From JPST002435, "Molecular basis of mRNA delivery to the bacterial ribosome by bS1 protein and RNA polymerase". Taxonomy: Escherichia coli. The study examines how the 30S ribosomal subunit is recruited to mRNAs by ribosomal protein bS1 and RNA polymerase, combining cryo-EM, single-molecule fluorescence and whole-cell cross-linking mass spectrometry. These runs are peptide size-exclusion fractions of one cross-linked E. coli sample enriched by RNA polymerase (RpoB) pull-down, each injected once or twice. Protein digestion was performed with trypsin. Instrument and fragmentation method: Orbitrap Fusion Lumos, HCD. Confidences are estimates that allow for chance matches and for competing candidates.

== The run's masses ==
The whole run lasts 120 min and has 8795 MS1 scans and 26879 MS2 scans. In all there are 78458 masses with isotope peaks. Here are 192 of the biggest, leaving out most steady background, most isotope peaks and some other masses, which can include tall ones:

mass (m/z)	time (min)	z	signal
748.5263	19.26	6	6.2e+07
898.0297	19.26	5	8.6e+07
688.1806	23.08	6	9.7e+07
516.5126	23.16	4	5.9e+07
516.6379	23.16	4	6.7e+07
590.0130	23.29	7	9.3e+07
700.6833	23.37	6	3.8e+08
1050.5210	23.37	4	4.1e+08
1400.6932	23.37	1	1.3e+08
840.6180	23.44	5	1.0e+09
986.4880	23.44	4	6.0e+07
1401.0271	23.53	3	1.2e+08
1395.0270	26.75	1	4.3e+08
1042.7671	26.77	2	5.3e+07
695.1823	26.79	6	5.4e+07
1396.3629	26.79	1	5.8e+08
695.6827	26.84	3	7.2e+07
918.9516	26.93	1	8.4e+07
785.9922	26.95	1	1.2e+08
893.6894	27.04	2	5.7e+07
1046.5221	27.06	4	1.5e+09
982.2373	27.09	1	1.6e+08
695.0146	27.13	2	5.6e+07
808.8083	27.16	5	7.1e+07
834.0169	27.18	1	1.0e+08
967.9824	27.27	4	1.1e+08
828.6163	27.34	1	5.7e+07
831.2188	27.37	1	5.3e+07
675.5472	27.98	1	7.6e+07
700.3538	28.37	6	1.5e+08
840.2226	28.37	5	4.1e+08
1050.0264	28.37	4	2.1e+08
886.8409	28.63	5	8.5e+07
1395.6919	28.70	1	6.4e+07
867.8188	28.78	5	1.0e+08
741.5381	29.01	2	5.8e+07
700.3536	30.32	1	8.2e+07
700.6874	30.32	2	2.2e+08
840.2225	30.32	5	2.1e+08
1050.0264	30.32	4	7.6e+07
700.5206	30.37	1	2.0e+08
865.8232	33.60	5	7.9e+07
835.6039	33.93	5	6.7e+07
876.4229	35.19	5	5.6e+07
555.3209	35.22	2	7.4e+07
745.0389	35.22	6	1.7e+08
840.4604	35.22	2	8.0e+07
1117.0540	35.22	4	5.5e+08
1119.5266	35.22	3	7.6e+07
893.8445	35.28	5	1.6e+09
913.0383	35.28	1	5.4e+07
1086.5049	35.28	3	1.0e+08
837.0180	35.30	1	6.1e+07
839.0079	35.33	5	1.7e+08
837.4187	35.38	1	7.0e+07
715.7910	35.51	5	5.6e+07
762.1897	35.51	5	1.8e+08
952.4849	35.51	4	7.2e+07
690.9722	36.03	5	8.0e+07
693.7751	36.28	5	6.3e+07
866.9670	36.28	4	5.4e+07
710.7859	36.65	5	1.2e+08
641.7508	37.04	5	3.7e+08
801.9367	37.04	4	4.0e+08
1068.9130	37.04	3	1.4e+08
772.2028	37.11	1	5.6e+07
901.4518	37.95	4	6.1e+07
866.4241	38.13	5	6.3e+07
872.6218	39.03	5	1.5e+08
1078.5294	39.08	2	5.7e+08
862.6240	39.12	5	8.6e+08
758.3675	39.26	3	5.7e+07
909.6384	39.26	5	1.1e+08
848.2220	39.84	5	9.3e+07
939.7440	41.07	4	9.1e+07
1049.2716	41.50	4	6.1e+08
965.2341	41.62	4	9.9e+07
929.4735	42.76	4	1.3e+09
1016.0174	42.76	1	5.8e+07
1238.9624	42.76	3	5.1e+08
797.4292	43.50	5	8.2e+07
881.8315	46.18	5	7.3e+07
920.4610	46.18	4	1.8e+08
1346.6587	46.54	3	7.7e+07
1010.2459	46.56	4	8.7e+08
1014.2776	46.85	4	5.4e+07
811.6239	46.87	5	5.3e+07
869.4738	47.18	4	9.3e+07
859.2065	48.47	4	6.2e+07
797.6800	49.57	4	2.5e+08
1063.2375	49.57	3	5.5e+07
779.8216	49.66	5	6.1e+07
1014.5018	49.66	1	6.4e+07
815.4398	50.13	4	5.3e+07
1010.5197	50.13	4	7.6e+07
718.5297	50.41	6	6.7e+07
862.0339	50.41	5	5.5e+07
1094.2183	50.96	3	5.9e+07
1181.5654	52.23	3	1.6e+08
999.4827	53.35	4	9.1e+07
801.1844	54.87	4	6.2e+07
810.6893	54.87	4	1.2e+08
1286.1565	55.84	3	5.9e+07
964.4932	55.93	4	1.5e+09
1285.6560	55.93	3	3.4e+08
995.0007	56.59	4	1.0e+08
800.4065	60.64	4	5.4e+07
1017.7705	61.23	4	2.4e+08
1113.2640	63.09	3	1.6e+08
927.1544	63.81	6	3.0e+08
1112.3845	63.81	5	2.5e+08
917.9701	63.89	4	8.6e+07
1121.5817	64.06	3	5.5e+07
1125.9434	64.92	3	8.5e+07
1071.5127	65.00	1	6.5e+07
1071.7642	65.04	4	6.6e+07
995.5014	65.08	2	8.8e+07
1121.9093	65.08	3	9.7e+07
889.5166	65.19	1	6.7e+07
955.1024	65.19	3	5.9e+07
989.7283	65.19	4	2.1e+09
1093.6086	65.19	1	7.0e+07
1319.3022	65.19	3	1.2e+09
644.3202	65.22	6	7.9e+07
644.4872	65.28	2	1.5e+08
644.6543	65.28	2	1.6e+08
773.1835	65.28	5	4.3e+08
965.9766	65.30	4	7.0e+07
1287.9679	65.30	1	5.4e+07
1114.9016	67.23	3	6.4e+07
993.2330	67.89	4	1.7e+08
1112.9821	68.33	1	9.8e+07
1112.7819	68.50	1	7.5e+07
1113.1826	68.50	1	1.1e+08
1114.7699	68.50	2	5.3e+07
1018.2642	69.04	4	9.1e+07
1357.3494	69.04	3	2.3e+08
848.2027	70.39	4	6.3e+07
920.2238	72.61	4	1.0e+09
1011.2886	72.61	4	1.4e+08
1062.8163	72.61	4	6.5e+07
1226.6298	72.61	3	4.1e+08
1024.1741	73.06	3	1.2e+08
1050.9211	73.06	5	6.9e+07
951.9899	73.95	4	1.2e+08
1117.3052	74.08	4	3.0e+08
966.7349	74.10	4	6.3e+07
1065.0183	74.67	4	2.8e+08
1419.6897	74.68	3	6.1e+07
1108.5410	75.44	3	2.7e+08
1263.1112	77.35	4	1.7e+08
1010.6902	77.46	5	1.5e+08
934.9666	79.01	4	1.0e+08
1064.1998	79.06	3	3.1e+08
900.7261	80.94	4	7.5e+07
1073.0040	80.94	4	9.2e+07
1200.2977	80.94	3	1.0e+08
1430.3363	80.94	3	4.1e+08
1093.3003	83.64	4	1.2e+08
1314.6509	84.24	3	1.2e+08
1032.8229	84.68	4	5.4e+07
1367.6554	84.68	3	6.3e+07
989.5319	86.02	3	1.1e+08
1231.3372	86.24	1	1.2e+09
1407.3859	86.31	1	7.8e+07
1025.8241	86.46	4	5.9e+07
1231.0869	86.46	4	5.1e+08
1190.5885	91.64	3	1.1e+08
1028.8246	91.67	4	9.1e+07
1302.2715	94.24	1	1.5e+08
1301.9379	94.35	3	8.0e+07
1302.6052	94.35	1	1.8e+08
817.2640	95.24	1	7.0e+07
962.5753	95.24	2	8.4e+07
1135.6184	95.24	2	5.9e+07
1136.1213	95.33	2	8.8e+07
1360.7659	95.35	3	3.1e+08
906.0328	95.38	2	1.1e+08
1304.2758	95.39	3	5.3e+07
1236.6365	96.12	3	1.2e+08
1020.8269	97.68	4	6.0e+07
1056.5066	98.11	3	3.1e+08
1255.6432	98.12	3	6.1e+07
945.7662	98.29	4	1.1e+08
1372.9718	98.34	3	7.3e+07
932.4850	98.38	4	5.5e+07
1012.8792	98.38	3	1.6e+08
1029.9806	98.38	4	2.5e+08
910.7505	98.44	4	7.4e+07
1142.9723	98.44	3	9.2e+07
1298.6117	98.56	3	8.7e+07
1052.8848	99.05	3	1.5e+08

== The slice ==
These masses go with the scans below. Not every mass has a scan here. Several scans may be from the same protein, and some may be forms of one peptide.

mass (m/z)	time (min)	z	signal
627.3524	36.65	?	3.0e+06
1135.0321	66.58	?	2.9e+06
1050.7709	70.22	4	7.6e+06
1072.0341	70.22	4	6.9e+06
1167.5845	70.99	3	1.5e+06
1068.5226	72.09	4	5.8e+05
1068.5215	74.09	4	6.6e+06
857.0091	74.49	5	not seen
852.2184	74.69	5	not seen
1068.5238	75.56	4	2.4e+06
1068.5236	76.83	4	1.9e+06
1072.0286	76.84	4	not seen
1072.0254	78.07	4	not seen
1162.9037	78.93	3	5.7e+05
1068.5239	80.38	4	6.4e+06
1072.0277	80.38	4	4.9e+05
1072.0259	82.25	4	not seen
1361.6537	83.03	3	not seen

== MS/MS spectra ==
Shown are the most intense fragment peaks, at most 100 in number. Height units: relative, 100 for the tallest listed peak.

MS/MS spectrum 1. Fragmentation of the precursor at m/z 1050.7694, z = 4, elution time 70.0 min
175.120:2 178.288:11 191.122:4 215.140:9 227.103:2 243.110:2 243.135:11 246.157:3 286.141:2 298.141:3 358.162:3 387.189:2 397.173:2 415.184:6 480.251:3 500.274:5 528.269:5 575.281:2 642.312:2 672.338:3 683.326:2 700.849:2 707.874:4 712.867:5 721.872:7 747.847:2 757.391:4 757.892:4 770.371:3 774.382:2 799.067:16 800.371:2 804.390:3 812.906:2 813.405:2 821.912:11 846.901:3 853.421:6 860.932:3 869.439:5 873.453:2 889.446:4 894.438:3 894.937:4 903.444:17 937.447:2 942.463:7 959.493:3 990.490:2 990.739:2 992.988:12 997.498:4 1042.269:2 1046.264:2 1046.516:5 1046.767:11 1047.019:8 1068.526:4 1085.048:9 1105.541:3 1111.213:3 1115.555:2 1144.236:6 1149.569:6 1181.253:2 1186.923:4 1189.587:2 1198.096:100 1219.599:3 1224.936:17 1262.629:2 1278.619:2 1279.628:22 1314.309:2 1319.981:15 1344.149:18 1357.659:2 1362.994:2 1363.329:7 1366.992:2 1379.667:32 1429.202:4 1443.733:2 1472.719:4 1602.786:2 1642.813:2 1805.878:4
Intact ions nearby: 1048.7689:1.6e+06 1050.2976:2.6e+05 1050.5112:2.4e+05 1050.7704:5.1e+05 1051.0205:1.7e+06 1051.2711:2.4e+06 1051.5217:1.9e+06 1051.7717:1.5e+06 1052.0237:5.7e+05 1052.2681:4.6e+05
Plausible peptides:
1. RIEDGINQVQCSVAEYPEAITYLLEQYDRVEAEEAR | very high, 99%
Protein: RNA polymerase sigma factor RpoD (rpoD, P00579)
Peak identities: 175.120 -> y1, 215.140 -> internal IT, 227.103 -> internal PE, 243.110 -> internal NQ, 243.135 -> internal IE, 246.157 -> y2, 286.141 -> internal DGI, 298.141 -> internal PEA, 358.162 -> internal IED, 387.189 -> internal SVAE, 415.184 -> internal IEDG, 480.251 -> y8²⁺, 575.281 -> y5, 683.326 -> y11²⁺, 747.847 -> y12²⁺, 799.067 -> y20³⁺, 804.390 -> y13²⁺, 853.421 -> y21³⁺, 860.932 -> y14²⁺, 942.463 -> y15²⁺, 959.493 -> y8, 992.988 -> y16²⁺, 1046.264 -> prec-H2O⁴⁺, 1046.516 -> prec-NH3⁴⁺, 1046.767 -> prec-NH3⁴⁺+i, 1047.019 -> prec-NH3⁴⁺+2i, 1085.048 -> y18²⁺, 1149.569 -> y19²⁺, 1189.587 -> y20-NH3²⁺, 1198.096 -> y20²⁺, 1279.628 -> y21²⁺, 1344.149 -> y22²⁺, 1379.667 -> y23²⁺, 1429.202 -> y24²⁺, 1472.719 -> y25²⁺

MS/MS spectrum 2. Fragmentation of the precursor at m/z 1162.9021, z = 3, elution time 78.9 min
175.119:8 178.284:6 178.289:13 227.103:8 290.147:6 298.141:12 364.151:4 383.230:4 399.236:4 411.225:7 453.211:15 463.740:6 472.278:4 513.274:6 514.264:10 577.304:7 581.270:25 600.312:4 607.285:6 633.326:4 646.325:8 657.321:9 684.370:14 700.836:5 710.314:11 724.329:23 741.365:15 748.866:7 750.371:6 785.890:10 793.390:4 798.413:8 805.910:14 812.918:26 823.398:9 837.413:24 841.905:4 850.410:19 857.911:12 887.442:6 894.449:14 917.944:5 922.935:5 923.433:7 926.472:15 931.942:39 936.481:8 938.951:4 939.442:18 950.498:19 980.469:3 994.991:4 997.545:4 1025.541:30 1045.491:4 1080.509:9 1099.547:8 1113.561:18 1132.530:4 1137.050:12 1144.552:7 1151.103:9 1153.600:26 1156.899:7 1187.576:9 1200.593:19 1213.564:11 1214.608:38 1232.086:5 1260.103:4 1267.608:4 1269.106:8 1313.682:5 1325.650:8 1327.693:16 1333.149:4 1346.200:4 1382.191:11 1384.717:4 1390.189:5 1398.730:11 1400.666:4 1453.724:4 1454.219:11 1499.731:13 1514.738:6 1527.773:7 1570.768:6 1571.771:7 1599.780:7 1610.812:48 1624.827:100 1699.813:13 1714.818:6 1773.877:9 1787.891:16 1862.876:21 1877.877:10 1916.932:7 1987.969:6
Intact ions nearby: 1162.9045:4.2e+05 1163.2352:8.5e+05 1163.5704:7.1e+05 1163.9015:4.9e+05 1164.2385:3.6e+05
Plausible peptides:
1. RIEDGINQVQC(+57.02)SVAEYPEAITYLLE(+14.02)QYDR | high, 90%
Protein: RNA polymerase sigma factor RpoD (rpoD, P00579)
Peak identities: 175.119 -> y1, 227.103 -> internal PE, 290.147 -> y2, 298.141 -> internal PEA, 364.151 -> internal AEY, 399.236 -> b3, 411.225 -> internal PEAI, 453.211 -> y3, 463.740 -> b8²⁺, 513.274 -> b9²⁺, 514.264 -> b4, 577.304 -> b10²⁺, 581.270 -> y4, 657.321 -> b11²⁺, 684.370 -> b6, 700.836 -> b12²⁺, 724.329 -> y5, 741.365 -> b13-H2O²⁺, 750.371 -> b13²⁺, 785.890 -> b14²⁺, 798.413 -> b7, 812.918 -> y13²⁺, 837.413 -> y6, 841.905 -> b15-NH3²⁺, 850.410 -> b15²⁺, 894.449 -> y14²⁺, 922.935 -> b16-H2O²⁺, 923.433 -> b16-NH3²⁺, 926.472 -> b8, 931.942 -> b16²⁺, 950.498 -> y7, 980.469 -> b17²⁺, 997.545 -> a9, 1025.541 -> b9, 1080.509 -> b19²⁺, 1113.561 -> y8, 1137.050 -> b20²⁺, 1153.600 -> b10, 1156.899 -> prec-H2O³⁺, 1187.576 -> b21²⁺, 1214.608 -> y9, 1260.103 -> b22-H2O²⁺, 1269.106 -> b22²⁺, 1325.650 -> b23²⁺, 1327.693 -> y10, 1382.191 -> b24²⁺, 1398.730 -> y11, 1400.666 -> b12, 1453.724 -> b25²⁺, 1454.219 -> b25²⁺+i, 1499.731 -> b13, 1527.773 -> y12, 1570.768 -> b14, 1571.771 -> b14+i, 1624.827 -> y13, 1699.813 -> b15, 1787.891 -> y14, 1862.876 -> b16, 1916.932 -> y15, 1987.969 -> y16

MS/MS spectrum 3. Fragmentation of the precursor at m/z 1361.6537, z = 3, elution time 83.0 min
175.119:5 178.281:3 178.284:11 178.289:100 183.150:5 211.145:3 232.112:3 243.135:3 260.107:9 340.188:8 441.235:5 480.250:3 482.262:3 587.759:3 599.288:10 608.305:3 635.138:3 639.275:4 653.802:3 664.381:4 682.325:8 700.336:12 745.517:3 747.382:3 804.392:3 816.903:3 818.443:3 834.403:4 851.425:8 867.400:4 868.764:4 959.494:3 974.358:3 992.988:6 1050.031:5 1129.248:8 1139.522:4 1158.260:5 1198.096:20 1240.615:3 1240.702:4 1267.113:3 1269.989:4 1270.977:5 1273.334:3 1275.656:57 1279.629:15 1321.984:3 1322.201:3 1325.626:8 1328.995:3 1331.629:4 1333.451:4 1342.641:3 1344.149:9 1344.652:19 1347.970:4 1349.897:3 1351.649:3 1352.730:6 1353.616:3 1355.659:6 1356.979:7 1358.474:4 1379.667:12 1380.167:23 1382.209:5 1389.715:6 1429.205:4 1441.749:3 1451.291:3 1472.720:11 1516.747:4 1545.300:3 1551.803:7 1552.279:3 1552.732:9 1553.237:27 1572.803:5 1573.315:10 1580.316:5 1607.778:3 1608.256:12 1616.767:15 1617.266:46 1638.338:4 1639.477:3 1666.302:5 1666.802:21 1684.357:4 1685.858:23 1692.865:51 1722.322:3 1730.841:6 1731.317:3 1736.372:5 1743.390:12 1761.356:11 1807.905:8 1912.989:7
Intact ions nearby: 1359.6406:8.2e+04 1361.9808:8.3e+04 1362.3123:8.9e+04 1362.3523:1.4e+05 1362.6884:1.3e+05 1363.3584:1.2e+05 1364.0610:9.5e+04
Plausible peptides:
1. IED(-18.01)GINQVQC(+57.02)SVAEYPEAITYLLEQYDRVEAEEAR | very low, 35%
Protein: RNA polymerase sigma factor RpoD (rpoD, P00579), if the peptide is right
Peak identities: 175.119 -> y1, 243.135 -> b2, 480.250 -> y8²⁺, 804.392 -> y13²⁺, 834.403 -> b8-NH3, 851.425 -> b8, 959.494 -> y8, 992.988 -> y16²⁺, 1139.522 -> b10, 1198.096 -> y20²⁺, 1279.629 -> y21²⁺, 1325.626 -> b12, 1344.149 -> y22²⁺, 1344.652 -> y22²⁺+i, 1355.659 -> prec-H2O³⁺, 1379.667 -> y23²⁺, 1380.167 -> y23²⁺+i, 1429.205 -> y24²⁺, 1472.720 -> y25²⁺, 1552.732 -> y26²⁺, 1553.237 -> y26²⁺+i, 1607.778 -> y13, 1608.256 -> y27-NH3²⁺, 1616.767 -> y27²⁺, 1617.266 -> y27²⁺+i, 1666.302 -> y28²⁺

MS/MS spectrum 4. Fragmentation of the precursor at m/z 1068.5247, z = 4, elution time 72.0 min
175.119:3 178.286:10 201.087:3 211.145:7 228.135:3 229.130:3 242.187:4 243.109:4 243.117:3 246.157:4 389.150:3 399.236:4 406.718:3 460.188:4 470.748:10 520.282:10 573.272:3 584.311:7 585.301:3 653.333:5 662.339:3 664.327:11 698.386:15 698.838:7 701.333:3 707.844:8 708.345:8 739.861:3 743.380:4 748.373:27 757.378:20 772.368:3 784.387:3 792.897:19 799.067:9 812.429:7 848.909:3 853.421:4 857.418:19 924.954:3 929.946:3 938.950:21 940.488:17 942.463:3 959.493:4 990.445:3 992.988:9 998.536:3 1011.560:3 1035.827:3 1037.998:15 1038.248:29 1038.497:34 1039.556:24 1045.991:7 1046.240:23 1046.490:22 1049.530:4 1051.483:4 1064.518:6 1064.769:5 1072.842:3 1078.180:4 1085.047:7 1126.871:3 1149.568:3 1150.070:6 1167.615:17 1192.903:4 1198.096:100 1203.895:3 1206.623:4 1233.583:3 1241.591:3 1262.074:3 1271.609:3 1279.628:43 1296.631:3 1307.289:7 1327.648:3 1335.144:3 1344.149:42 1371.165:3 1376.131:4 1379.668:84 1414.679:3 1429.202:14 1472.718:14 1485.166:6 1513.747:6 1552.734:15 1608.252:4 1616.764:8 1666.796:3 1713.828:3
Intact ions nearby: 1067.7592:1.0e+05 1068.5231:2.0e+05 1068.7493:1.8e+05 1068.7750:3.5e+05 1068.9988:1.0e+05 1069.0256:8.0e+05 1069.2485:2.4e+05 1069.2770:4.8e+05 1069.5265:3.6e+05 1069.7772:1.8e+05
Plausible peptides: not identified

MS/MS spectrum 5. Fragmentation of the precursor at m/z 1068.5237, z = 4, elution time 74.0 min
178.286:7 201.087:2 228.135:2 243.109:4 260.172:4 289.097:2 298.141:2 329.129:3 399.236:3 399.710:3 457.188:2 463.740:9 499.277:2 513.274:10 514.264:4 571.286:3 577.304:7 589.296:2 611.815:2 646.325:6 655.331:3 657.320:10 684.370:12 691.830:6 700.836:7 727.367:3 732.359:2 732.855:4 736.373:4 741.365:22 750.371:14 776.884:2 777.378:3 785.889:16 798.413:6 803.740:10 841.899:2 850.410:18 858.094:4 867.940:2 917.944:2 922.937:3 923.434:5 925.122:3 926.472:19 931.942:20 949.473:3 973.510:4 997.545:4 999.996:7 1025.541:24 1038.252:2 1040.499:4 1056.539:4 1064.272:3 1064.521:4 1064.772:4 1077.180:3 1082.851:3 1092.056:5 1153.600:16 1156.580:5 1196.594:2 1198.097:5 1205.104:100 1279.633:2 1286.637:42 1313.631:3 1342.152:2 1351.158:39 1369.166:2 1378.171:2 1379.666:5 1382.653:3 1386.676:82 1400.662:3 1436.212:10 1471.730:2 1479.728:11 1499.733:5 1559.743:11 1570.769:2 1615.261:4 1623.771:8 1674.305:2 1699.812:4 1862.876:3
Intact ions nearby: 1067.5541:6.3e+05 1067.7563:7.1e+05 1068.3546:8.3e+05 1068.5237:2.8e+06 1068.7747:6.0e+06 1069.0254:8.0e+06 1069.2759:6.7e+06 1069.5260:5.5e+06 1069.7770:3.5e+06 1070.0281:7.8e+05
Plausible peptides:
1. RIEDGINQVQC(+57.02)SVAEYPEAITYLLEQYDRVEAE(+14.02)EAR | very low, 35%
2. RIEDGINQVQC(+57.02)SVAEYPEAITYLLEQYDRVEAEE(+14.02)AR | very low, 35%
3. RIEDGINQVQC(+57.02)SVAEYPEAITYLLEQYDRVEAEEAR(+14.02) | very low, 15%
Protein: RNA polymerase sigma factor RpoD (rpoD, P00579)
Peak identities (top candidate): 201.087 -> internal AE, 228.135 -> internal IN, 243.109 -> internal NQ, 289.097 -> internal QC(+57.02), 298.141 -> internal PEA, 399.236 -> b3, 399.710 -> b7²⁺, 463.740 -> b8²⁺, 513.274 -> b9²⁺, 514.264 -> b4, 571.286 -> b5, 577.304 -> b10²⁺, 589.296 -> y5, 657.320 -> b11²⁺, 684.370 -> b6, 691.830 -> b12-H2O²⁺, 700.836 -> b12²⁺, 741.365 -> b13-H2O²⁺, 750.371 -> b13²⁺, 776.884 -> b14-H2O²⁺, 777.378 -> b14-NH3²⁺, 785.889 -> b14²⁺, 798.413 -> b7, 803.740 -> y20³⁺, 841.899 -> b15-NH3²⁺, 850.410 -> b15²⁺, 858.094 -> y21³⁺, 867.940 -> y14²⁺, 922.937 -> b16-H2O²⁺, 923.434 -> b16-NH3²⁺, 926.472 -> b8, 931.942 -> b16²⁺, 949.473 -> y15²⁺, 973.510 -> y8, 997.545 -> a9, 999.996 -> y16²⁺, 1025.541 -> b9, 1056.539 -> y17²⁺, 1064.272 -> prec-NH3⁴⁺, 1064.521 -> prec-NH3⁴⁺+i, 1064.772 -> prec-NH3⁴⁺+2i, 1082.851 -> y27³⁺, 1092.056 -> y18²⁺, 1153.600 -> b10, 1156.580 -> y19²⁺, 1205.104 -> y20²⁺, 1286.637 -> y21²⁺, 1313.631 -> b11, 1342.152 -> y22-H2O²⁺, 1351.158 -> y22²⁺, 1378.171 -> y23-NH3²⁺, 1379.666 -> y11, 1382.653 -> b12-H2O, 1386.676 -> y23²⁺, 1400.662 -> b12, 1436.212 -> y24²⁺, 1471.730 -> a13, 1479.728 -> y25²⁺, 1499.733 -> b13, 1559.743 -> y26²⁺, 1570.769 -> b14, 1615.261 -> y27-NH3²⁺, 1623.771 -> y27²⁺, 1699.812 -> b15, 1862.876 -> b16

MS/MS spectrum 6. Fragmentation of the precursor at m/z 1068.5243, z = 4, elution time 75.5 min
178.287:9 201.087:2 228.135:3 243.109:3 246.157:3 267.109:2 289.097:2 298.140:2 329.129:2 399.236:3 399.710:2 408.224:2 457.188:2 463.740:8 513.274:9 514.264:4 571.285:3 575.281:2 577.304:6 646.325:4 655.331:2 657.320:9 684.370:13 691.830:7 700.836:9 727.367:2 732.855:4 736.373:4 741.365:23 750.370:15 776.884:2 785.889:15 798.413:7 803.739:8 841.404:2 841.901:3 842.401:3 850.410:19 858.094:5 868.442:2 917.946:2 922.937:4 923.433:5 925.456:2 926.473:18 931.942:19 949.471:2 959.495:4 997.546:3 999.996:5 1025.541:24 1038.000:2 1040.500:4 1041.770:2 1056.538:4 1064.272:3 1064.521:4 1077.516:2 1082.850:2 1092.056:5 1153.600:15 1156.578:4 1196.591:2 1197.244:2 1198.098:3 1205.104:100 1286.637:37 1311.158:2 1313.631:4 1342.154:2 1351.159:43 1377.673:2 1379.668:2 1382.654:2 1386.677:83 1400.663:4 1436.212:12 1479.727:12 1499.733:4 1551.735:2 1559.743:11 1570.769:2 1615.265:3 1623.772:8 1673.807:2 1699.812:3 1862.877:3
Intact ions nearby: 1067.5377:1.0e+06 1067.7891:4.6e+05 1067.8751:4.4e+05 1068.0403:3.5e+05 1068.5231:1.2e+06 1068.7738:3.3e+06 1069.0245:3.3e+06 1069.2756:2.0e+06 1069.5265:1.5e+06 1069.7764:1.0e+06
Plausible peptides: no peptide assigned

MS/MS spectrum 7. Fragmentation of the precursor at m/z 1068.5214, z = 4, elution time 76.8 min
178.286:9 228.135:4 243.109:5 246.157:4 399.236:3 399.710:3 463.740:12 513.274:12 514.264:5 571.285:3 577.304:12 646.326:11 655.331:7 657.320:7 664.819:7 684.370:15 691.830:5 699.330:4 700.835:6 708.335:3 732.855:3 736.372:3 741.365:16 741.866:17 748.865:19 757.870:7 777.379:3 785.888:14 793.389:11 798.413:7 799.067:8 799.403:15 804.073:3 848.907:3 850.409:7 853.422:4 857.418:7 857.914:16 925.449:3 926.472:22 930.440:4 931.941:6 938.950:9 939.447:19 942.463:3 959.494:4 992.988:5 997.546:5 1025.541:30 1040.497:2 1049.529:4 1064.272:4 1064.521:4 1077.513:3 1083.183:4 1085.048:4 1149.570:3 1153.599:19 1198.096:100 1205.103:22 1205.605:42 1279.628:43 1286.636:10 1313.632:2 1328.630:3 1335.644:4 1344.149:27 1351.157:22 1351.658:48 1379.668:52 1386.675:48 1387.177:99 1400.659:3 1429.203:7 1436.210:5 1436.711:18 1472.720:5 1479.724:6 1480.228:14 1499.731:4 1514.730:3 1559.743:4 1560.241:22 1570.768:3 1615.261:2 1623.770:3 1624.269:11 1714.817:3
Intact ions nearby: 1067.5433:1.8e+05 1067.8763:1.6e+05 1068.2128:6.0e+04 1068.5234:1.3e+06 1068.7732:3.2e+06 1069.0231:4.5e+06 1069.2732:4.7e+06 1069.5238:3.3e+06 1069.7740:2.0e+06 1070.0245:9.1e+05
Against scan 1, this peptide measures about 71.01 Da heavier. The peaks in common include scan 1's y15²⁺, y16²⁺, y18²⁺, y19²⁺, y20²⁺, y20³⁺, y21²⁺ and y21³⁺.
Plausible peptides:
1. RIEDGINQVQC(+57.02)SVAE(+14.02)YPEAITYLLEQYDRVEAEEAR | moderate, 80%
2. RIEDGINQVQC(+57.02)SVAEYPE(+14.02)AITYLLEQYDRVEAEEAR | very low, 5%
Protein: RNA polymerase sigma factor RpoD (rpoD, P00579)
Peak identities (top candidate): 228.135 -> internal IN, 243.109 -> internal NQ, 246.157 -> y2, 399.236 -> b3, 399.710 -> b7²⁺, 463.740 -> b8²⁺, 513.274 -> b9²⁺, 514.264 -> b4, 571.285 -> b5, 577.304 -> b10²⁺, 657.320 -> b11²⁺, 684.370 -> b6, 691.830 -> b12-H2O²⁺, 700.835 -> b12²⁺, 741.365 -> b13-H2O²⁺, 741.866 -> b13-H2O²⁺+i, 777.379 -> b14-NH3²⁺, 785.888 -> b14²⁺, 798.413 -> b7, 799.067 -> y20³⁺, 799.403 -> y20³⁺+i, 848.907 -> b15-NH3²⁺, 853.422 -> y21³⁺, 857.418 -> b15²⁺, 926.472 -> b8, 930.440 -> b16-NH3²⁺, 938.950 -> b16²⁺, 939.447 -> b16²⁺+i, 942.463 -> y15²⁺, 959.494 -> y8, 992.988 -> y16²⁺, 997.546 -> a9, 1025.541 -> b9, 1049.529 -> y17²⁺, 1064.272 -> prec-NH3⁴⁺, 1064.521 -> prec-NH3⁴⁺+i, 1085.048 -> y18²⁺, 1149.570 -> y19²⁺, 1153.599 -> b10, 1198.096 -> y20²⁺, 1279.628 -> y21²⁺, 1313.632 -> b11, 1351.157 -> y22²⁺, 1351.658 -> y22²⁺+i, 1386.675 -> y23²⁺, 1387.177 -> y23²⁺+i, 1400.659 -> b12, 1436.210 -> y24²⁺, 1479.724 -> y25²⁺, 1480.228 -> y25²⁺+i, 1499.731 -> b13, 1559.743 -> y26²⁺, 1570.768 -> b14, 1615.261 -> y27-NH3²⁺, 1623.770 -> y27²⁺, 1624.269 -> y27²⁺+i

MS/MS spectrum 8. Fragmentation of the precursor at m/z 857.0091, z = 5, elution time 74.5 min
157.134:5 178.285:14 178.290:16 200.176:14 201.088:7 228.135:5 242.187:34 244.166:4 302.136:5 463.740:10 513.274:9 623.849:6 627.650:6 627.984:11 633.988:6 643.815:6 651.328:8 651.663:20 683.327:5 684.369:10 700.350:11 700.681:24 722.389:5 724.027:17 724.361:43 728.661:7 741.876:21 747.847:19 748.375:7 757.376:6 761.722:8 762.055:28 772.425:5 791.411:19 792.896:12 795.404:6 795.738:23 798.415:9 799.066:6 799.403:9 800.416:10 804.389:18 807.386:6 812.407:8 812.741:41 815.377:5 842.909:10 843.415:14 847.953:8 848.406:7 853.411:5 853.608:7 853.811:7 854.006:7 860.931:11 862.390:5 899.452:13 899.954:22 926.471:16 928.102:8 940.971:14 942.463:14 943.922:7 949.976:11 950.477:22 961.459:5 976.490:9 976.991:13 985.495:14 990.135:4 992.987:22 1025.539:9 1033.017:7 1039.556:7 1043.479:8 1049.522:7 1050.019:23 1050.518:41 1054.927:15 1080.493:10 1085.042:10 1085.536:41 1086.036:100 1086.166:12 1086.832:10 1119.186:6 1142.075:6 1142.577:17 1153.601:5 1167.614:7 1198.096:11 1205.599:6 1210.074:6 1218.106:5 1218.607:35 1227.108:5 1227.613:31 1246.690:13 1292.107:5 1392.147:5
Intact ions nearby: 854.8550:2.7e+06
Plausible peptides:
1. RIEDGINQVQC(+57.02)SVAEYPEAITYLLEQYDRVEAEEAR with an aluminium ion in place of three protons (+23.958 Da) (unlocalised) | low, 40%
Protein: RNA polymerase sigma factor RpoD (rpoD, P00579), if the peptide is right
Peak identities: 463.740 -> b8²⁺, 513.274 -> b9²⁺, 683.327 -> y11²⁺, 684.369 -> b6, 747.847 -> y12²⁺, 798.415 -> b7, 799.066 -> y20³⁺, 799.403 -> y20³⁺+i, 804.389 -> y13²⁺, 853.608 -> prec-NH3⁵⁺, 853.811 -> prec-NH3⁵⁺+i, 854.006 -> prec-NH3⁵⁺+2i, 860.931 -> y14²⁺, 862.390 -> b15²⁺, 926.471 -> b8, 928.102 -> y23³⁺, 942.463 -> y15²⁺, 943.922 -> b16²⁺, 990.135 -> y25³⁺, 992.987 -> y16²⁺, 1025.539 -> b9, 1043.479 -> y26³⁺, 1049.522 -> y17²⁺, 1085.042 -> y18²⁺, 1086.166 -> y27³⁺, 1119.186 -> y28³⁺, 1153.601 -> b10, 1198.096 -> y20²⁺

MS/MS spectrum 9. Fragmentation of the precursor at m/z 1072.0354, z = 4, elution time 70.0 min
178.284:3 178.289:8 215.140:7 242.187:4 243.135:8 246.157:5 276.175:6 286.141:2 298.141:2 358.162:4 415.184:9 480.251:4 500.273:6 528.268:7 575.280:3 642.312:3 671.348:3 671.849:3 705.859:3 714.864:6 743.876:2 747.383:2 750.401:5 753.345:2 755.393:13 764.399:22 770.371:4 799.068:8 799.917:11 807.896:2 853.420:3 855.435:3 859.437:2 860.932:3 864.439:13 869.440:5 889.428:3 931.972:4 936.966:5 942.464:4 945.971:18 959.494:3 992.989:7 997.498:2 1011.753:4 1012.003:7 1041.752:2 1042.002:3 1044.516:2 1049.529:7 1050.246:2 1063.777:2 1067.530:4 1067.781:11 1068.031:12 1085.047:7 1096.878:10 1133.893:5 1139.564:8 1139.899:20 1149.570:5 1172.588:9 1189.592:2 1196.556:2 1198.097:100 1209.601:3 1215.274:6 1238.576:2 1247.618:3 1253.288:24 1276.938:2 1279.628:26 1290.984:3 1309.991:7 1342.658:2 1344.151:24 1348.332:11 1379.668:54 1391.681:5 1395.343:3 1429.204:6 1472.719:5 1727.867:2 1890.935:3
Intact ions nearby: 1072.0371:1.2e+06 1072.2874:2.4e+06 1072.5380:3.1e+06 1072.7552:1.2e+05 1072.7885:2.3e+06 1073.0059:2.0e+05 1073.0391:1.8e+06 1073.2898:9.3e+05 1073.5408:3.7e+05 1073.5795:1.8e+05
Plausible peptides: not identified

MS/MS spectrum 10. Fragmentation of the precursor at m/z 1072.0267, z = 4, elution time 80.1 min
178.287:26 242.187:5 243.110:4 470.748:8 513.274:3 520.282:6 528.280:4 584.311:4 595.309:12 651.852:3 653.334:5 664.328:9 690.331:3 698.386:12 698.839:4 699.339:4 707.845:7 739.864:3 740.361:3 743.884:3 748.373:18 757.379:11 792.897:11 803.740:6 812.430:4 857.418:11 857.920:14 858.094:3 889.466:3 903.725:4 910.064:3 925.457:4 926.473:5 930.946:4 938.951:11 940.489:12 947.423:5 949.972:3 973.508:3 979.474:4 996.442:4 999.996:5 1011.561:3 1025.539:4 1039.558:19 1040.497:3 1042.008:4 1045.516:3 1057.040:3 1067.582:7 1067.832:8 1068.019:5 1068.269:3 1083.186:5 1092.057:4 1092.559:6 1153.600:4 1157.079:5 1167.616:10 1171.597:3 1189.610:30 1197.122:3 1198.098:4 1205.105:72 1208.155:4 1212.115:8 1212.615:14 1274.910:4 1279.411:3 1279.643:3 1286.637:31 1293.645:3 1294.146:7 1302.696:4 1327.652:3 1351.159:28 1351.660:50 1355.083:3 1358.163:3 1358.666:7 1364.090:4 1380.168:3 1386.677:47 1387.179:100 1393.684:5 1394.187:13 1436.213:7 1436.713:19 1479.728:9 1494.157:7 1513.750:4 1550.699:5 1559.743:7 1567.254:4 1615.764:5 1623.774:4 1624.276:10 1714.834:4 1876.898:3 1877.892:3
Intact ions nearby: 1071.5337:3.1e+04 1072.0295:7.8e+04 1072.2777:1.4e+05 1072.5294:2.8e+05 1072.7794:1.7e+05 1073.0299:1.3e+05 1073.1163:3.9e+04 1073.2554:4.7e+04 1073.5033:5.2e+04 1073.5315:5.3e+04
Plausible peptides: not identified

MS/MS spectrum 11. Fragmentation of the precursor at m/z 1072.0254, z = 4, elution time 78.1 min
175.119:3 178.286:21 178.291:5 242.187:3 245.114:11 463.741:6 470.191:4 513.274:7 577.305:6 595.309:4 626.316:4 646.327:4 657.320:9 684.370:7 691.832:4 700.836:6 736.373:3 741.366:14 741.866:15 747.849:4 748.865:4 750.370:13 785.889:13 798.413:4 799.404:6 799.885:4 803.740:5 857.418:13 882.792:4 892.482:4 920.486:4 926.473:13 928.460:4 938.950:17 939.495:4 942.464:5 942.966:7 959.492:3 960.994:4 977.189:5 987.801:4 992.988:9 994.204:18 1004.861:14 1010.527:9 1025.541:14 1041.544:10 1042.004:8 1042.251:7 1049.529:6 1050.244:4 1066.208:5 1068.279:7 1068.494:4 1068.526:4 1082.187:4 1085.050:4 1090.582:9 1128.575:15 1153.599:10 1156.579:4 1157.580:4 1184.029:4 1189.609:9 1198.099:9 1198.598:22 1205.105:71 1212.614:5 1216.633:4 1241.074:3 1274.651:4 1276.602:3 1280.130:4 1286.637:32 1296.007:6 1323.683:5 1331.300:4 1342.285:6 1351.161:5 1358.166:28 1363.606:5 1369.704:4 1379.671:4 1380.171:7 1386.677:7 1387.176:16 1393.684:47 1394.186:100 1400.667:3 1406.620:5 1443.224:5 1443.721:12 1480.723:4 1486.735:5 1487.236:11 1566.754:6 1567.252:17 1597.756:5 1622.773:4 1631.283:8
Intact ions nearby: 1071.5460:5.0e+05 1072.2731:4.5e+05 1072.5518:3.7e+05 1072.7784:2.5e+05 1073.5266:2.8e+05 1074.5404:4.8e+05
Against scan 1, the neutral mass is about 85.02 Da heavier. The peaks in common include that scan's y1, y8, y12²⁺, y15²⁺, y16²⁺ and y18²⁺.
Plausible peptides:
1. RIEDGINQVQC(+57.02)SVAE(+14.02)YPE(+14.02)AITYLLEQYDRVEAEEAR | high, 90%
Protein: RNA polymerase sigma factor RpoD (rpoD, P00579)
Peak identities: 175.119 -> y1, 463.741 -> b8²⁺, 513.274 -> b9²⁺, 577.305 -> b10²⁺, 657.320 -> b11²⁺, 684.370 -> b6, 691.832 -> b12-H2O²⁺, 700.836 -> b12²⁺, 741.366 -> b13-H2O²⁺, 741.866 -> b13-H2O²⁺+i, 747.849 -> y12²⁺, 750.370 -> b13²⁺, 785.889 -> b14²⁺, 798.413 -> b7, 803.740 -> y20³⁺, 857.418 -> b15²⁺, 926.473 -> b8, 938.950 -> b16²⁺, 942.464 -> y15²⁺, 942.966 -> y15²⁺+i, 959.492 -> y8, 992.988 -> y16²⁺, 1025.541 -> b9, 1049.529 -> y17²⁺, 1085.050 -> y18²⁺, 1153.599 -> b10, 1156.579 -> y19²⁺, 1205.105 -> y20²⁺, 1286.637 -> y21²⁺, 1358.166 -> y22²⁺, 1393.684 -> y23²⁺, 1394.186 -> y23²⁺+i, 1400.667 -> b12, 1443.224 -> y24²⁺, 1443.721 -> y24²⁺+i, 1486.735 -> y25²⁺, 1487.236 -> y25²⁺+i, 1566.754 -> y26²⁺, 1567.252 -> y26²⁺+i

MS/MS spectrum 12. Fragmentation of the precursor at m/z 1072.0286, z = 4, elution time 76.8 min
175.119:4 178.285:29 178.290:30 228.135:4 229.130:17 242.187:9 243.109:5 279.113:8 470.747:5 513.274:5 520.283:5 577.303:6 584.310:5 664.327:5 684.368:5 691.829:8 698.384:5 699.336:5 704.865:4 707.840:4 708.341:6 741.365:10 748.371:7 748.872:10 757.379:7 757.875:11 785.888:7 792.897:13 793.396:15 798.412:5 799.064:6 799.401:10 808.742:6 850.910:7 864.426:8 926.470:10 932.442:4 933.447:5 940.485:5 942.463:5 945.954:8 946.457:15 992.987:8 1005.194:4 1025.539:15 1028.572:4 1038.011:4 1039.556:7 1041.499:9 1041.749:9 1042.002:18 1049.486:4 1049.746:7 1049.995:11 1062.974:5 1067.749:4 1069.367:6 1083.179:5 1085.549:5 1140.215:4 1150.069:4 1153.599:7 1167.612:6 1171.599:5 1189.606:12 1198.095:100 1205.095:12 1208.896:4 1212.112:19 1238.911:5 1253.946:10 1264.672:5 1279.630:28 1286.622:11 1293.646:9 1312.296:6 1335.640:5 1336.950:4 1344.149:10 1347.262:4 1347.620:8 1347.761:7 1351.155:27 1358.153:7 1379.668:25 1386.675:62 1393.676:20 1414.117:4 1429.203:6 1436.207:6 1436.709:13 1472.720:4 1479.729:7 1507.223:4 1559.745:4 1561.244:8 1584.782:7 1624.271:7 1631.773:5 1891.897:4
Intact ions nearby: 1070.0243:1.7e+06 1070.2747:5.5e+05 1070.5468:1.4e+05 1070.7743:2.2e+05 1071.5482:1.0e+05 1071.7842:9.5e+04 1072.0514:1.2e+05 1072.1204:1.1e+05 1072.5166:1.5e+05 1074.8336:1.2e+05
Plausible peptides:
1. RIE(+14.02)DGINQVQC(+57.02)SVAE(+14.02)YPEAITYLLEQYDRVEAEEAR | very low, 15%
2. R(+14.02)IEDGINQVQC(+57.02)SVAE(+14.02)YPEAITYLLEQYDRVEAEEAR | very low, 10%
3. RIED(+14.02)GINQVQC(+57.02)SVAE(+14.02)YPEAITYLLEQYDRVEAEEAR | very low, 5%
Protein: RNA polymerase sigma factor RpoD (rpoD, P00579), if the peptide is right
Peak identities (top candidate): 175.119 -> y1, 228.135 -> internal IN, 229.130 -> y2-NH3, 243.109 -> internal NQ, 470.747 -> b8²⁺, 520.283 -> b9²⁺, 584.310 -> b10²⁺, 664.327 -> b11²⁺, 698.384 -> b6, 699.336 -> b12-NH3²⁺, 707.840 -> b12²⁺, 708.341 -> b12²⁺+i, 748.371 -> b13-H2O²⁺, 748.872 -> b13-H2O²⁺+i, 757.379 -> b13²⁺, 757.875 -> b13²⁺+i, 792.897 -> b14²⁺, 793.396 -> b14²⁺+i, 799.064 -> y20³⁺, 799.401 -> y20³⁺+i, 864.426 -> b15²⁺, 940.485 -> b8, 942.463 -> y15²⁺, 945.954 -> b16²⁺, 946.457 -> b16²⁺+i, 992.987 -> y16²⁺, 1039.556 -> b9, 1049.995 -> b18-H2O²⁺, 1167.612 -> b10, 1198.095 -> y20²⁺, 1279.630 -> y21²⁺, 1347.620 -> y11-H2O, 1351.155 -> y22²⁺, 1386.675 -> y23²⁺, 1436.207 -> y24²⁺, 1436.709 -> y24²⁺+i, 1479.729 -> y25²⁺, 1559.745 -> y26²⁺, 1584.782 -> b14

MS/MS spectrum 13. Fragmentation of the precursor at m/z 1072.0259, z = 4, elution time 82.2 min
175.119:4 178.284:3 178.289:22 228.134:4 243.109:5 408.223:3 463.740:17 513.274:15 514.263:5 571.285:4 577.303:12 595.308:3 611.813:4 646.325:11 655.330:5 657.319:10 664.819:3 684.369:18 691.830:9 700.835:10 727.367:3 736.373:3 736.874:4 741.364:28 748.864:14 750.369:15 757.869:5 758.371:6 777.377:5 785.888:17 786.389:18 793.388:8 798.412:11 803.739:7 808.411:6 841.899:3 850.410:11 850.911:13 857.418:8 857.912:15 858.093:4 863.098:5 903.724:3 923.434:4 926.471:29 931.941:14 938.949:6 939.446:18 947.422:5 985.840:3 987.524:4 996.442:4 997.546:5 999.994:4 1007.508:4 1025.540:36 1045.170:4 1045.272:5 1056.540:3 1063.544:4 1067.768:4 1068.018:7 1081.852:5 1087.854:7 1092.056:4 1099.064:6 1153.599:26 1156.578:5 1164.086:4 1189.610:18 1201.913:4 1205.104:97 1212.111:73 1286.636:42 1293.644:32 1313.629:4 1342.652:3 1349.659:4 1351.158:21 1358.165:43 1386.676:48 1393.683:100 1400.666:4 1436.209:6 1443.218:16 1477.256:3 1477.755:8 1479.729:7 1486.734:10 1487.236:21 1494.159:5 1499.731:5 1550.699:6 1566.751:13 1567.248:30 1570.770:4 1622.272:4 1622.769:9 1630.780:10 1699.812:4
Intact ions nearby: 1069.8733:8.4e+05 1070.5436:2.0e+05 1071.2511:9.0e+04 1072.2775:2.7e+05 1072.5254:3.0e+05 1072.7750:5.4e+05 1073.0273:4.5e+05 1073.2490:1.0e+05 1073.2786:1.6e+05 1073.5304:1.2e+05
Plausible peptides:
1. RIEDGINQVQC(+57.02)SVAE(+14.02)YPEAITYLLEQYDRVE(+14.02)AEEAR | very low, 10%
2. RIEDGINQVQC(+57.02)SVAE(+14.02)YPEAITYLLEQYDRVEAE(+14.02)EAR | very low, 10%
3. RIEDGINQVQC(+57.02)SVAE(+14.02)YPEAITYLLEQYDRVEAEE(+14.02)AR | very low, 10%
4. RIEDGINQVQC(+57.02)SVAE(+14.02)YPEAITYLLE(+14.02)QYDRVEAEEAR | very low, 10%
Protein: RNA polymerase sigma factor RpoD (rpoD, P00579), if the peptide is right
Peak identities (top candidate): 175.119 -> y1, 228.134 -> internal IN, 243.109 -> internal NQ, 463.740 -> b8²⁺, 513.274 -> b9²⁺, 514.263 -> b4, 571.285 -> b5, 577.303 -> b10²⁺, 657.319 -> b11²⁺, 684.369 -> b6, 691.830 -> b12-H2O²⁺, 700.835 -> b12²⁺, 741.364 -> b13-H2O²⁺, 750.369 -> b13²⁺, 777.377 -> b14-NH3²⁺, 785.888 -> b14²⁺, 786.389 -> b14²⁺+i, 798.412 -> b7, 803.739 -> y20³⁺, 857.418 -> b15²⁺, 857.912 -> b15²⁺+i, 858.093 -> y21³⁺, 926.471 -> b8, 938.949 -> b16²⁺, 997.546 -> a9, 999.994 -> y16²⁺, 1025.540 -> b9, 1056.540 -> y17²⁺, 1067.768 -> prec-NH3⁴⁺, 1068.018 -> prec-NH3⁴⁺+i, 1092.056 -> y18²⁺, 1153.599 -> b10, 1156.578 -> y19²⁺, 1205.104 -> y20²⁺, 1286.636 -> y21²⁺, 1313.629 -> b11, 1349.659 -> y22-NH3²⁺, 1358.165 -> y22²⁺, 1393.683 -> y23²⁺, 1400.666 -> b12, 1443.218 -> y24²⁺, 1486.734 -> y25²⁺, 1487.236 -> y25²⁺+i, 1499.731 -> b13, 1566.751 -> y26²⁺, 1567.248 -> y26²⁺+i, 1570.770 -> b14, 1622.272 -> y27-NH3²⁺, 1622.769 -> y27-NH3²⁺+i, 1630.780 -> y27²⁺

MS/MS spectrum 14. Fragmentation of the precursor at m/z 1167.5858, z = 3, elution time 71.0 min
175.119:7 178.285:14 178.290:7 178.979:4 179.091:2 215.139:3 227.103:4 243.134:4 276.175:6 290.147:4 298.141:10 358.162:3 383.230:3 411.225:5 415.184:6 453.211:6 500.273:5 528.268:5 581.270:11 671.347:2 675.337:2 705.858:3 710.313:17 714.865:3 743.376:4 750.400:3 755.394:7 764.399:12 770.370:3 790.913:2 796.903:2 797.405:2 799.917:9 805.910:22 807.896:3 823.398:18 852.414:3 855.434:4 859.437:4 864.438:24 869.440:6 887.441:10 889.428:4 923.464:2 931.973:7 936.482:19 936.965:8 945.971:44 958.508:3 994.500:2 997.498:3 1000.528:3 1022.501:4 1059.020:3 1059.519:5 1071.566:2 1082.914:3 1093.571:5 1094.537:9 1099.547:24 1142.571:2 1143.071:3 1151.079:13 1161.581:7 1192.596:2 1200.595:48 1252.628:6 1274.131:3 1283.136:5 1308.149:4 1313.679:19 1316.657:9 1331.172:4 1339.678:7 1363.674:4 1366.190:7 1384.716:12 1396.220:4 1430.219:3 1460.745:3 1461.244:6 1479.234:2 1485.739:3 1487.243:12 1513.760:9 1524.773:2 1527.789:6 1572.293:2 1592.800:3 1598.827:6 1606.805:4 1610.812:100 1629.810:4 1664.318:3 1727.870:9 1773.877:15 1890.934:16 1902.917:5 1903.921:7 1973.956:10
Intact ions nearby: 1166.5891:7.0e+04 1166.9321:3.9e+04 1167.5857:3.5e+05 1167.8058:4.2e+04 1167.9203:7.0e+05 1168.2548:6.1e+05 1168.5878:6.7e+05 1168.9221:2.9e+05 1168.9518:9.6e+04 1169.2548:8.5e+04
Plausible peptides: unidentified

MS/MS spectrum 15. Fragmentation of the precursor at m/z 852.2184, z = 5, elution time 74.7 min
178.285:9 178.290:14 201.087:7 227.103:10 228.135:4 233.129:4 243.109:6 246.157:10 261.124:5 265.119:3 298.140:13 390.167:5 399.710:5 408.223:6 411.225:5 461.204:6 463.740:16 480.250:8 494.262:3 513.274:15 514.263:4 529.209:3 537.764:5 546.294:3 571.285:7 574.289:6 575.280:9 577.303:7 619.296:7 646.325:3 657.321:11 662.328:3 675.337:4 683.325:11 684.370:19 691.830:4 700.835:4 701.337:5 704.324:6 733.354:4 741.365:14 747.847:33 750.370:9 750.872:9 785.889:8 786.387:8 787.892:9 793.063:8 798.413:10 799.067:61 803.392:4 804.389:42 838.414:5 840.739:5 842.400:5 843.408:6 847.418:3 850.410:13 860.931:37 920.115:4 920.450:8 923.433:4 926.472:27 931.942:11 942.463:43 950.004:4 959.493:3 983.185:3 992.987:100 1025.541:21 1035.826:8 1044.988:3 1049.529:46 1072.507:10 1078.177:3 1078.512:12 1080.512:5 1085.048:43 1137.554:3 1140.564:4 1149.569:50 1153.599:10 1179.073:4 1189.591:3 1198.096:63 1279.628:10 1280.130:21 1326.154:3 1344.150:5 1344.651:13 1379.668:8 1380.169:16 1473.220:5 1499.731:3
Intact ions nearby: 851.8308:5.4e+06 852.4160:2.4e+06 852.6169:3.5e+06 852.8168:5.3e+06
Compared with scan 1, this peptide measures about 57.01 Da heavier. The peaks in common include scan 1's y16²⁺, y18²⁺, y19²⁺, y20²⁺, y20³⁺, y21²⁺, y22²⁺ and y23²⁺.
Plausible peptides:
1. RIEDGINQVQC(+57.02)SVAEYPEAITYLLEQYDRVEAEEAR | very high, 99%
Protein: RNA polymerase sigma factor RpoD (rpoD, P00579)
Peak identities: 201.087 -> internal AE, 227.103 -> internal PE, 228.135 -> internal IN, 233.129 -> internal YP-CO, 243.109 -> internal NQ, 246.157 -> y2, 261.124 -> internal YP, 265.119 -> internal TY, 298.140 -> internal PEA, 390.167 -> internal EYP, 399.710 -> b7²⁺, 411.225 -> internal PEAI, 461.204 -> internal AEYP, 463.740 -> b8²⁺, 480.250 -> y8²⁺, 513.274 -> b9²⁺, 514.263 -> b4, 537.764 -> y9²⁺, 571.285 -> b5, 574.289 -> y14³⁺, 575.280 -> y5, 577.303 -> b10²⁺, 619.296 -> y10²⁺, 657.321 -> b11²⁺, 662.328 -> y16³⁺, 675.337 -> internal PEAITY, 683.325 -> y11²⁺, 684.370 -> b6, 691.830 -> b12-H2O²⁺, 700.835 -> b12²⁺, 701.337 -> b12²⁺+i, 704.324 -> y6, 741.365 -> b13-H2O²⁺, 747.847 -> y12²⁺, 750.370 -> b13²⁺, 750.872 -> b13²⁺+i, 785.889 -> b14²⁺, 786.387 -> b14²⁺+i, 798.413 -> b7, 799.067 -> y20³⁺, 803.392 -> y7, 804.389 -> y13²⁺, 850.410 -> b15²⁺, 860.931 -> y14²⁺, 920.115 -> y23³⁺, 920.450 -> y23³⁺+i, 923.433 -> b16-NH3²⁺, 926.472 -> b8, 931.942 -> b16²⁺, 942.463 -> y15²⁺, 959.493 -> y8, 992.987 -> y16²⁺, 1025.541 -> b9, 1044.988 -> b18²⁺, 1049.529 -> y17²⁺, 1078.177 -> y27³⁺, 1080.512 -> b19²⁺, 1085.048 -> y18²⁺, 1140.564 -> y19-H2O²⁺, 1149.569 -> y19²⁺, 1153.599 -> b10, 1189.591 -> y20-NH3²⁺, 1198.096 -> y20²⁺, 1279.628 -> y21²⁺, 1280.130 -> y21²⁺+i, 1344.150 -> y22²⁺, 1344.651 -> y22²⁺+i, 1379.668 -> y23²⁺, 1380.169 -> y23²⁺+i, 1499.731 -> b13

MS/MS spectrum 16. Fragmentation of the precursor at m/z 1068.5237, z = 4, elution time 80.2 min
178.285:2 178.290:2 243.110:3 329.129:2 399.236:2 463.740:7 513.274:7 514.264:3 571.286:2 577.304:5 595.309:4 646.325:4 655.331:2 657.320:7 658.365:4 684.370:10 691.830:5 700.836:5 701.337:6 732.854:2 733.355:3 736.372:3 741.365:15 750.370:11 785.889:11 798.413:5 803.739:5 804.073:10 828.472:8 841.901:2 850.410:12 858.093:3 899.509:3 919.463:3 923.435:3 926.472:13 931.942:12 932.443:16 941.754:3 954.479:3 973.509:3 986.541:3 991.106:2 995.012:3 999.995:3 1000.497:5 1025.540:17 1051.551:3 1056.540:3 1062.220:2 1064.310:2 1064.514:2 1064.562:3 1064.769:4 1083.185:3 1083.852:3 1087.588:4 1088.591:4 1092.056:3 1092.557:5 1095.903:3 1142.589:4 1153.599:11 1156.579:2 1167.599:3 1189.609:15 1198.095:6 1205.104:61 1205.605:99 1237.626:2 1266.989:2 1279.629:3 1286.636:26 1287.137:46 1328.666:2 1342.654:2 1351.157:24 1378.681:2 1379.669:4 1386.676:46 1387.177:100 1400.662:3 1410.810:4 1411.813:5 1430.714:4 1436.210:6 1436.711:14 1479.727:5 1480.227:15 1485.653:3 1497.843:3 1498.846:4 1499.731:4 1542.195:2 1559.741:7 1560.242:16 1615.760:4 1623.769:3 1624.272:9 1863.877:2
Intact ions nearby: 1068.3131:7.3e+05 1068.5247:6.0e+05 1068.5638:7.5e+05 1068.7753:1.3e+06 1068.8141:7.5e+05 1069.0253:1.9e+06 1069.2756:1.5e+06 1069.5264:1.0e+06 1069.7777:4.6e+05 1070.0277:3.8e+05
Plausible peptides:
1. RIEDGINQVQC(+57.02)SVAEYPEAITYLLEQYDRVEAE(+14.02)EAR | very low, 25%
2. RIEDGINQVQC(+57.02)SVAEYPEAITYLLEQYDRVE(+14.02)AEEAR | very low, 25%
3. RIEDGINQVQC(+57.02)SVAEYPEAITYLLEQYDRVEAEE(+14.02)AR | very low, 25%
4. RIEDGINQVQC(+57.02)SVAEYPEAITYLLEQYDR(+14.02)VEAEEAR | very low, 10%
Protein: RNA polymerase sigma factor RpoD (rpoD, P00579)
Peak identities (top candidate): 243.110 -> internal NQ, 399.236 -> b3, 463.740 -> b8²⁺, 513.274 -> b9²⁺, 514.264 -> b4, 571.286 -> b5, 577.304 -> b10²⁺, 657.320 -> b11²⁺, 684.370 -> b6, 691.830 -> b12-H2O²⁺, 700.836 -> b12²⁺, 701.337 -> b12²⁺+i, 741.365 -> b13-H2O²⁺, 750.370 -> b13²⁺, 785.889 -> b14²⁺, 798.413 -> b7, 803.739 -> y20³⁺, 804.073 -> y20³⁺+i, 841.901 -> b15-NH3²⁺, 850.410 -> b15²⁺, 858.093 -> y21³⁺, 923.435 -> b16-NH3²⁺, 926.472 -> b8, 931.942 -> b16²⁺, 932.443 -> b16²⁺+i, 973.509 -> y8, 999.995 -> y16²⁺, 1000.497 -> y16²⁺+i, 1025.540 -> b9, 1056.540 -> y17²⁺, 1092.056 -> y18²⁺, 1092.557 -> y18²⁺+i, 1153.599 -> b10, 1156.579 -> y19²⁺, 1205.104 -> y20²⁺, 1205.605 -> y20²⁺+i, 1286.636 -> y21²⁺, 1287.137 -> y21²⁺+i, 1342.654 -> b34³⁺, 1351.157 -> y22²⁺, 1379.669 -> y11, 1386.676 -> y23²⁺, 1387.177 -> y23²⁺+i, 1400.662 -> b12, 1436.210 -> y24²⁺, 1436.711 -> y24²⁺+i, 1479.727 -> y25²⁺, 1480.227 -> y25²⁺+i, 1499.731 -> b13, 1559.741 -> y26²⁺, 1560.242 -> y26²⁺+i, 1623.769 -> y27²⁺, 1624.272 -> y27²⁺+i

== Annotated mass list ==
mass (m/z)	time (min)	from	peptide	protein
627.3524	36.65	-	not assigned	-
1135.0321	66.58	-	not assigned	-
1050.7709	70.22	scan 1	RIEDGINQVQCSVAEYPEAITYLLEQYDRVEAEEAR	rpoD
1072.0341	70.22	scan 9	not assigned	-
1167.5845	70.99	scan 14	not assigned	-
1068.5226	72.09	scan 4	not assigned	-
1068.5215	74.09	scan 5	RIEDGINQVQC(+57.02)SVAEYPEAITYLLEQYDRVEAE(+14.02)EAR (site uncertain)	rpoD
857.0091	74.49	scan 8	RIEDGINQVQC(+57.02)SVAEYPEAITYLLEQYDRVEAEEAR, carrying an aluminium ion in place of three protons (+23.958 Da) at an undetermined site (only a guess)	rpoD, if the peptide is right
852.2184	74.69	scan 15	RIEDGINQVQC(+57.02)SVAEYPEAITYLLEQYDRVEAEEAR	rpoD
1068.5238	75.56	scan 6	not assigned	-
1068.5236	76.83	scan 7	RIEDGINQVQC(+57.02)SVAE(+14.02)YPEAITYLLEQYDRVEAEEAR (site uncertain)	rpoD
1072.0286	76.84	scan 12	RIE(+14.02)DGINQVQC(+57.02)SVAE(+14.02)YPEAITYLLEQYDRVEAEEAR (only a guess)	rpoD, if the peptide is right
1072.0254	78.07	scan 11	RIEDGINQVQC(+57.02)SVAE(+14.02)YPE(+14.02)AITYLLEQYDRVEAEEAR	rpoD
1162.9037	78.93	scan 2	RIEDGINQVQC(+57.02)SVAEYPEAITYLLE(+14.02)QYDR	rpoD
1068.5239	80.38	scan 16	RIEDGINQVQC(+57.02)SVAEYPEAITYLLEQYDRVEAE(+14.02)EAR (site uncertain)	rpoD
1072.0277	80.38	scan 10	not assigned	-
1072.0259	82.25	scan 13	RIEDGINQVQC(+57.02)SVAE(+14.02)YPEAITYLLEQYDRVE(+14.02)AEEAR (only a guess)	rpoD, if the peptide is right
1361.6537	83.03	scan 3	IED(-18.01)GINQVQC(+57.02)SVAEYPEAITYLLEQYDRVEAEEAR (only a guess)	rpoD, if the peptide is right

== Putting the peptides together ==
- Scans 1, 2, 5, 7, 11, 15 and 16: 2 peptides of RNA polymerase sigma factor RpoD (rpoD, P00579). These scans cover residues 122-157 of its 613 residues. Scans 3, 8, 12 and 13 may belong here too.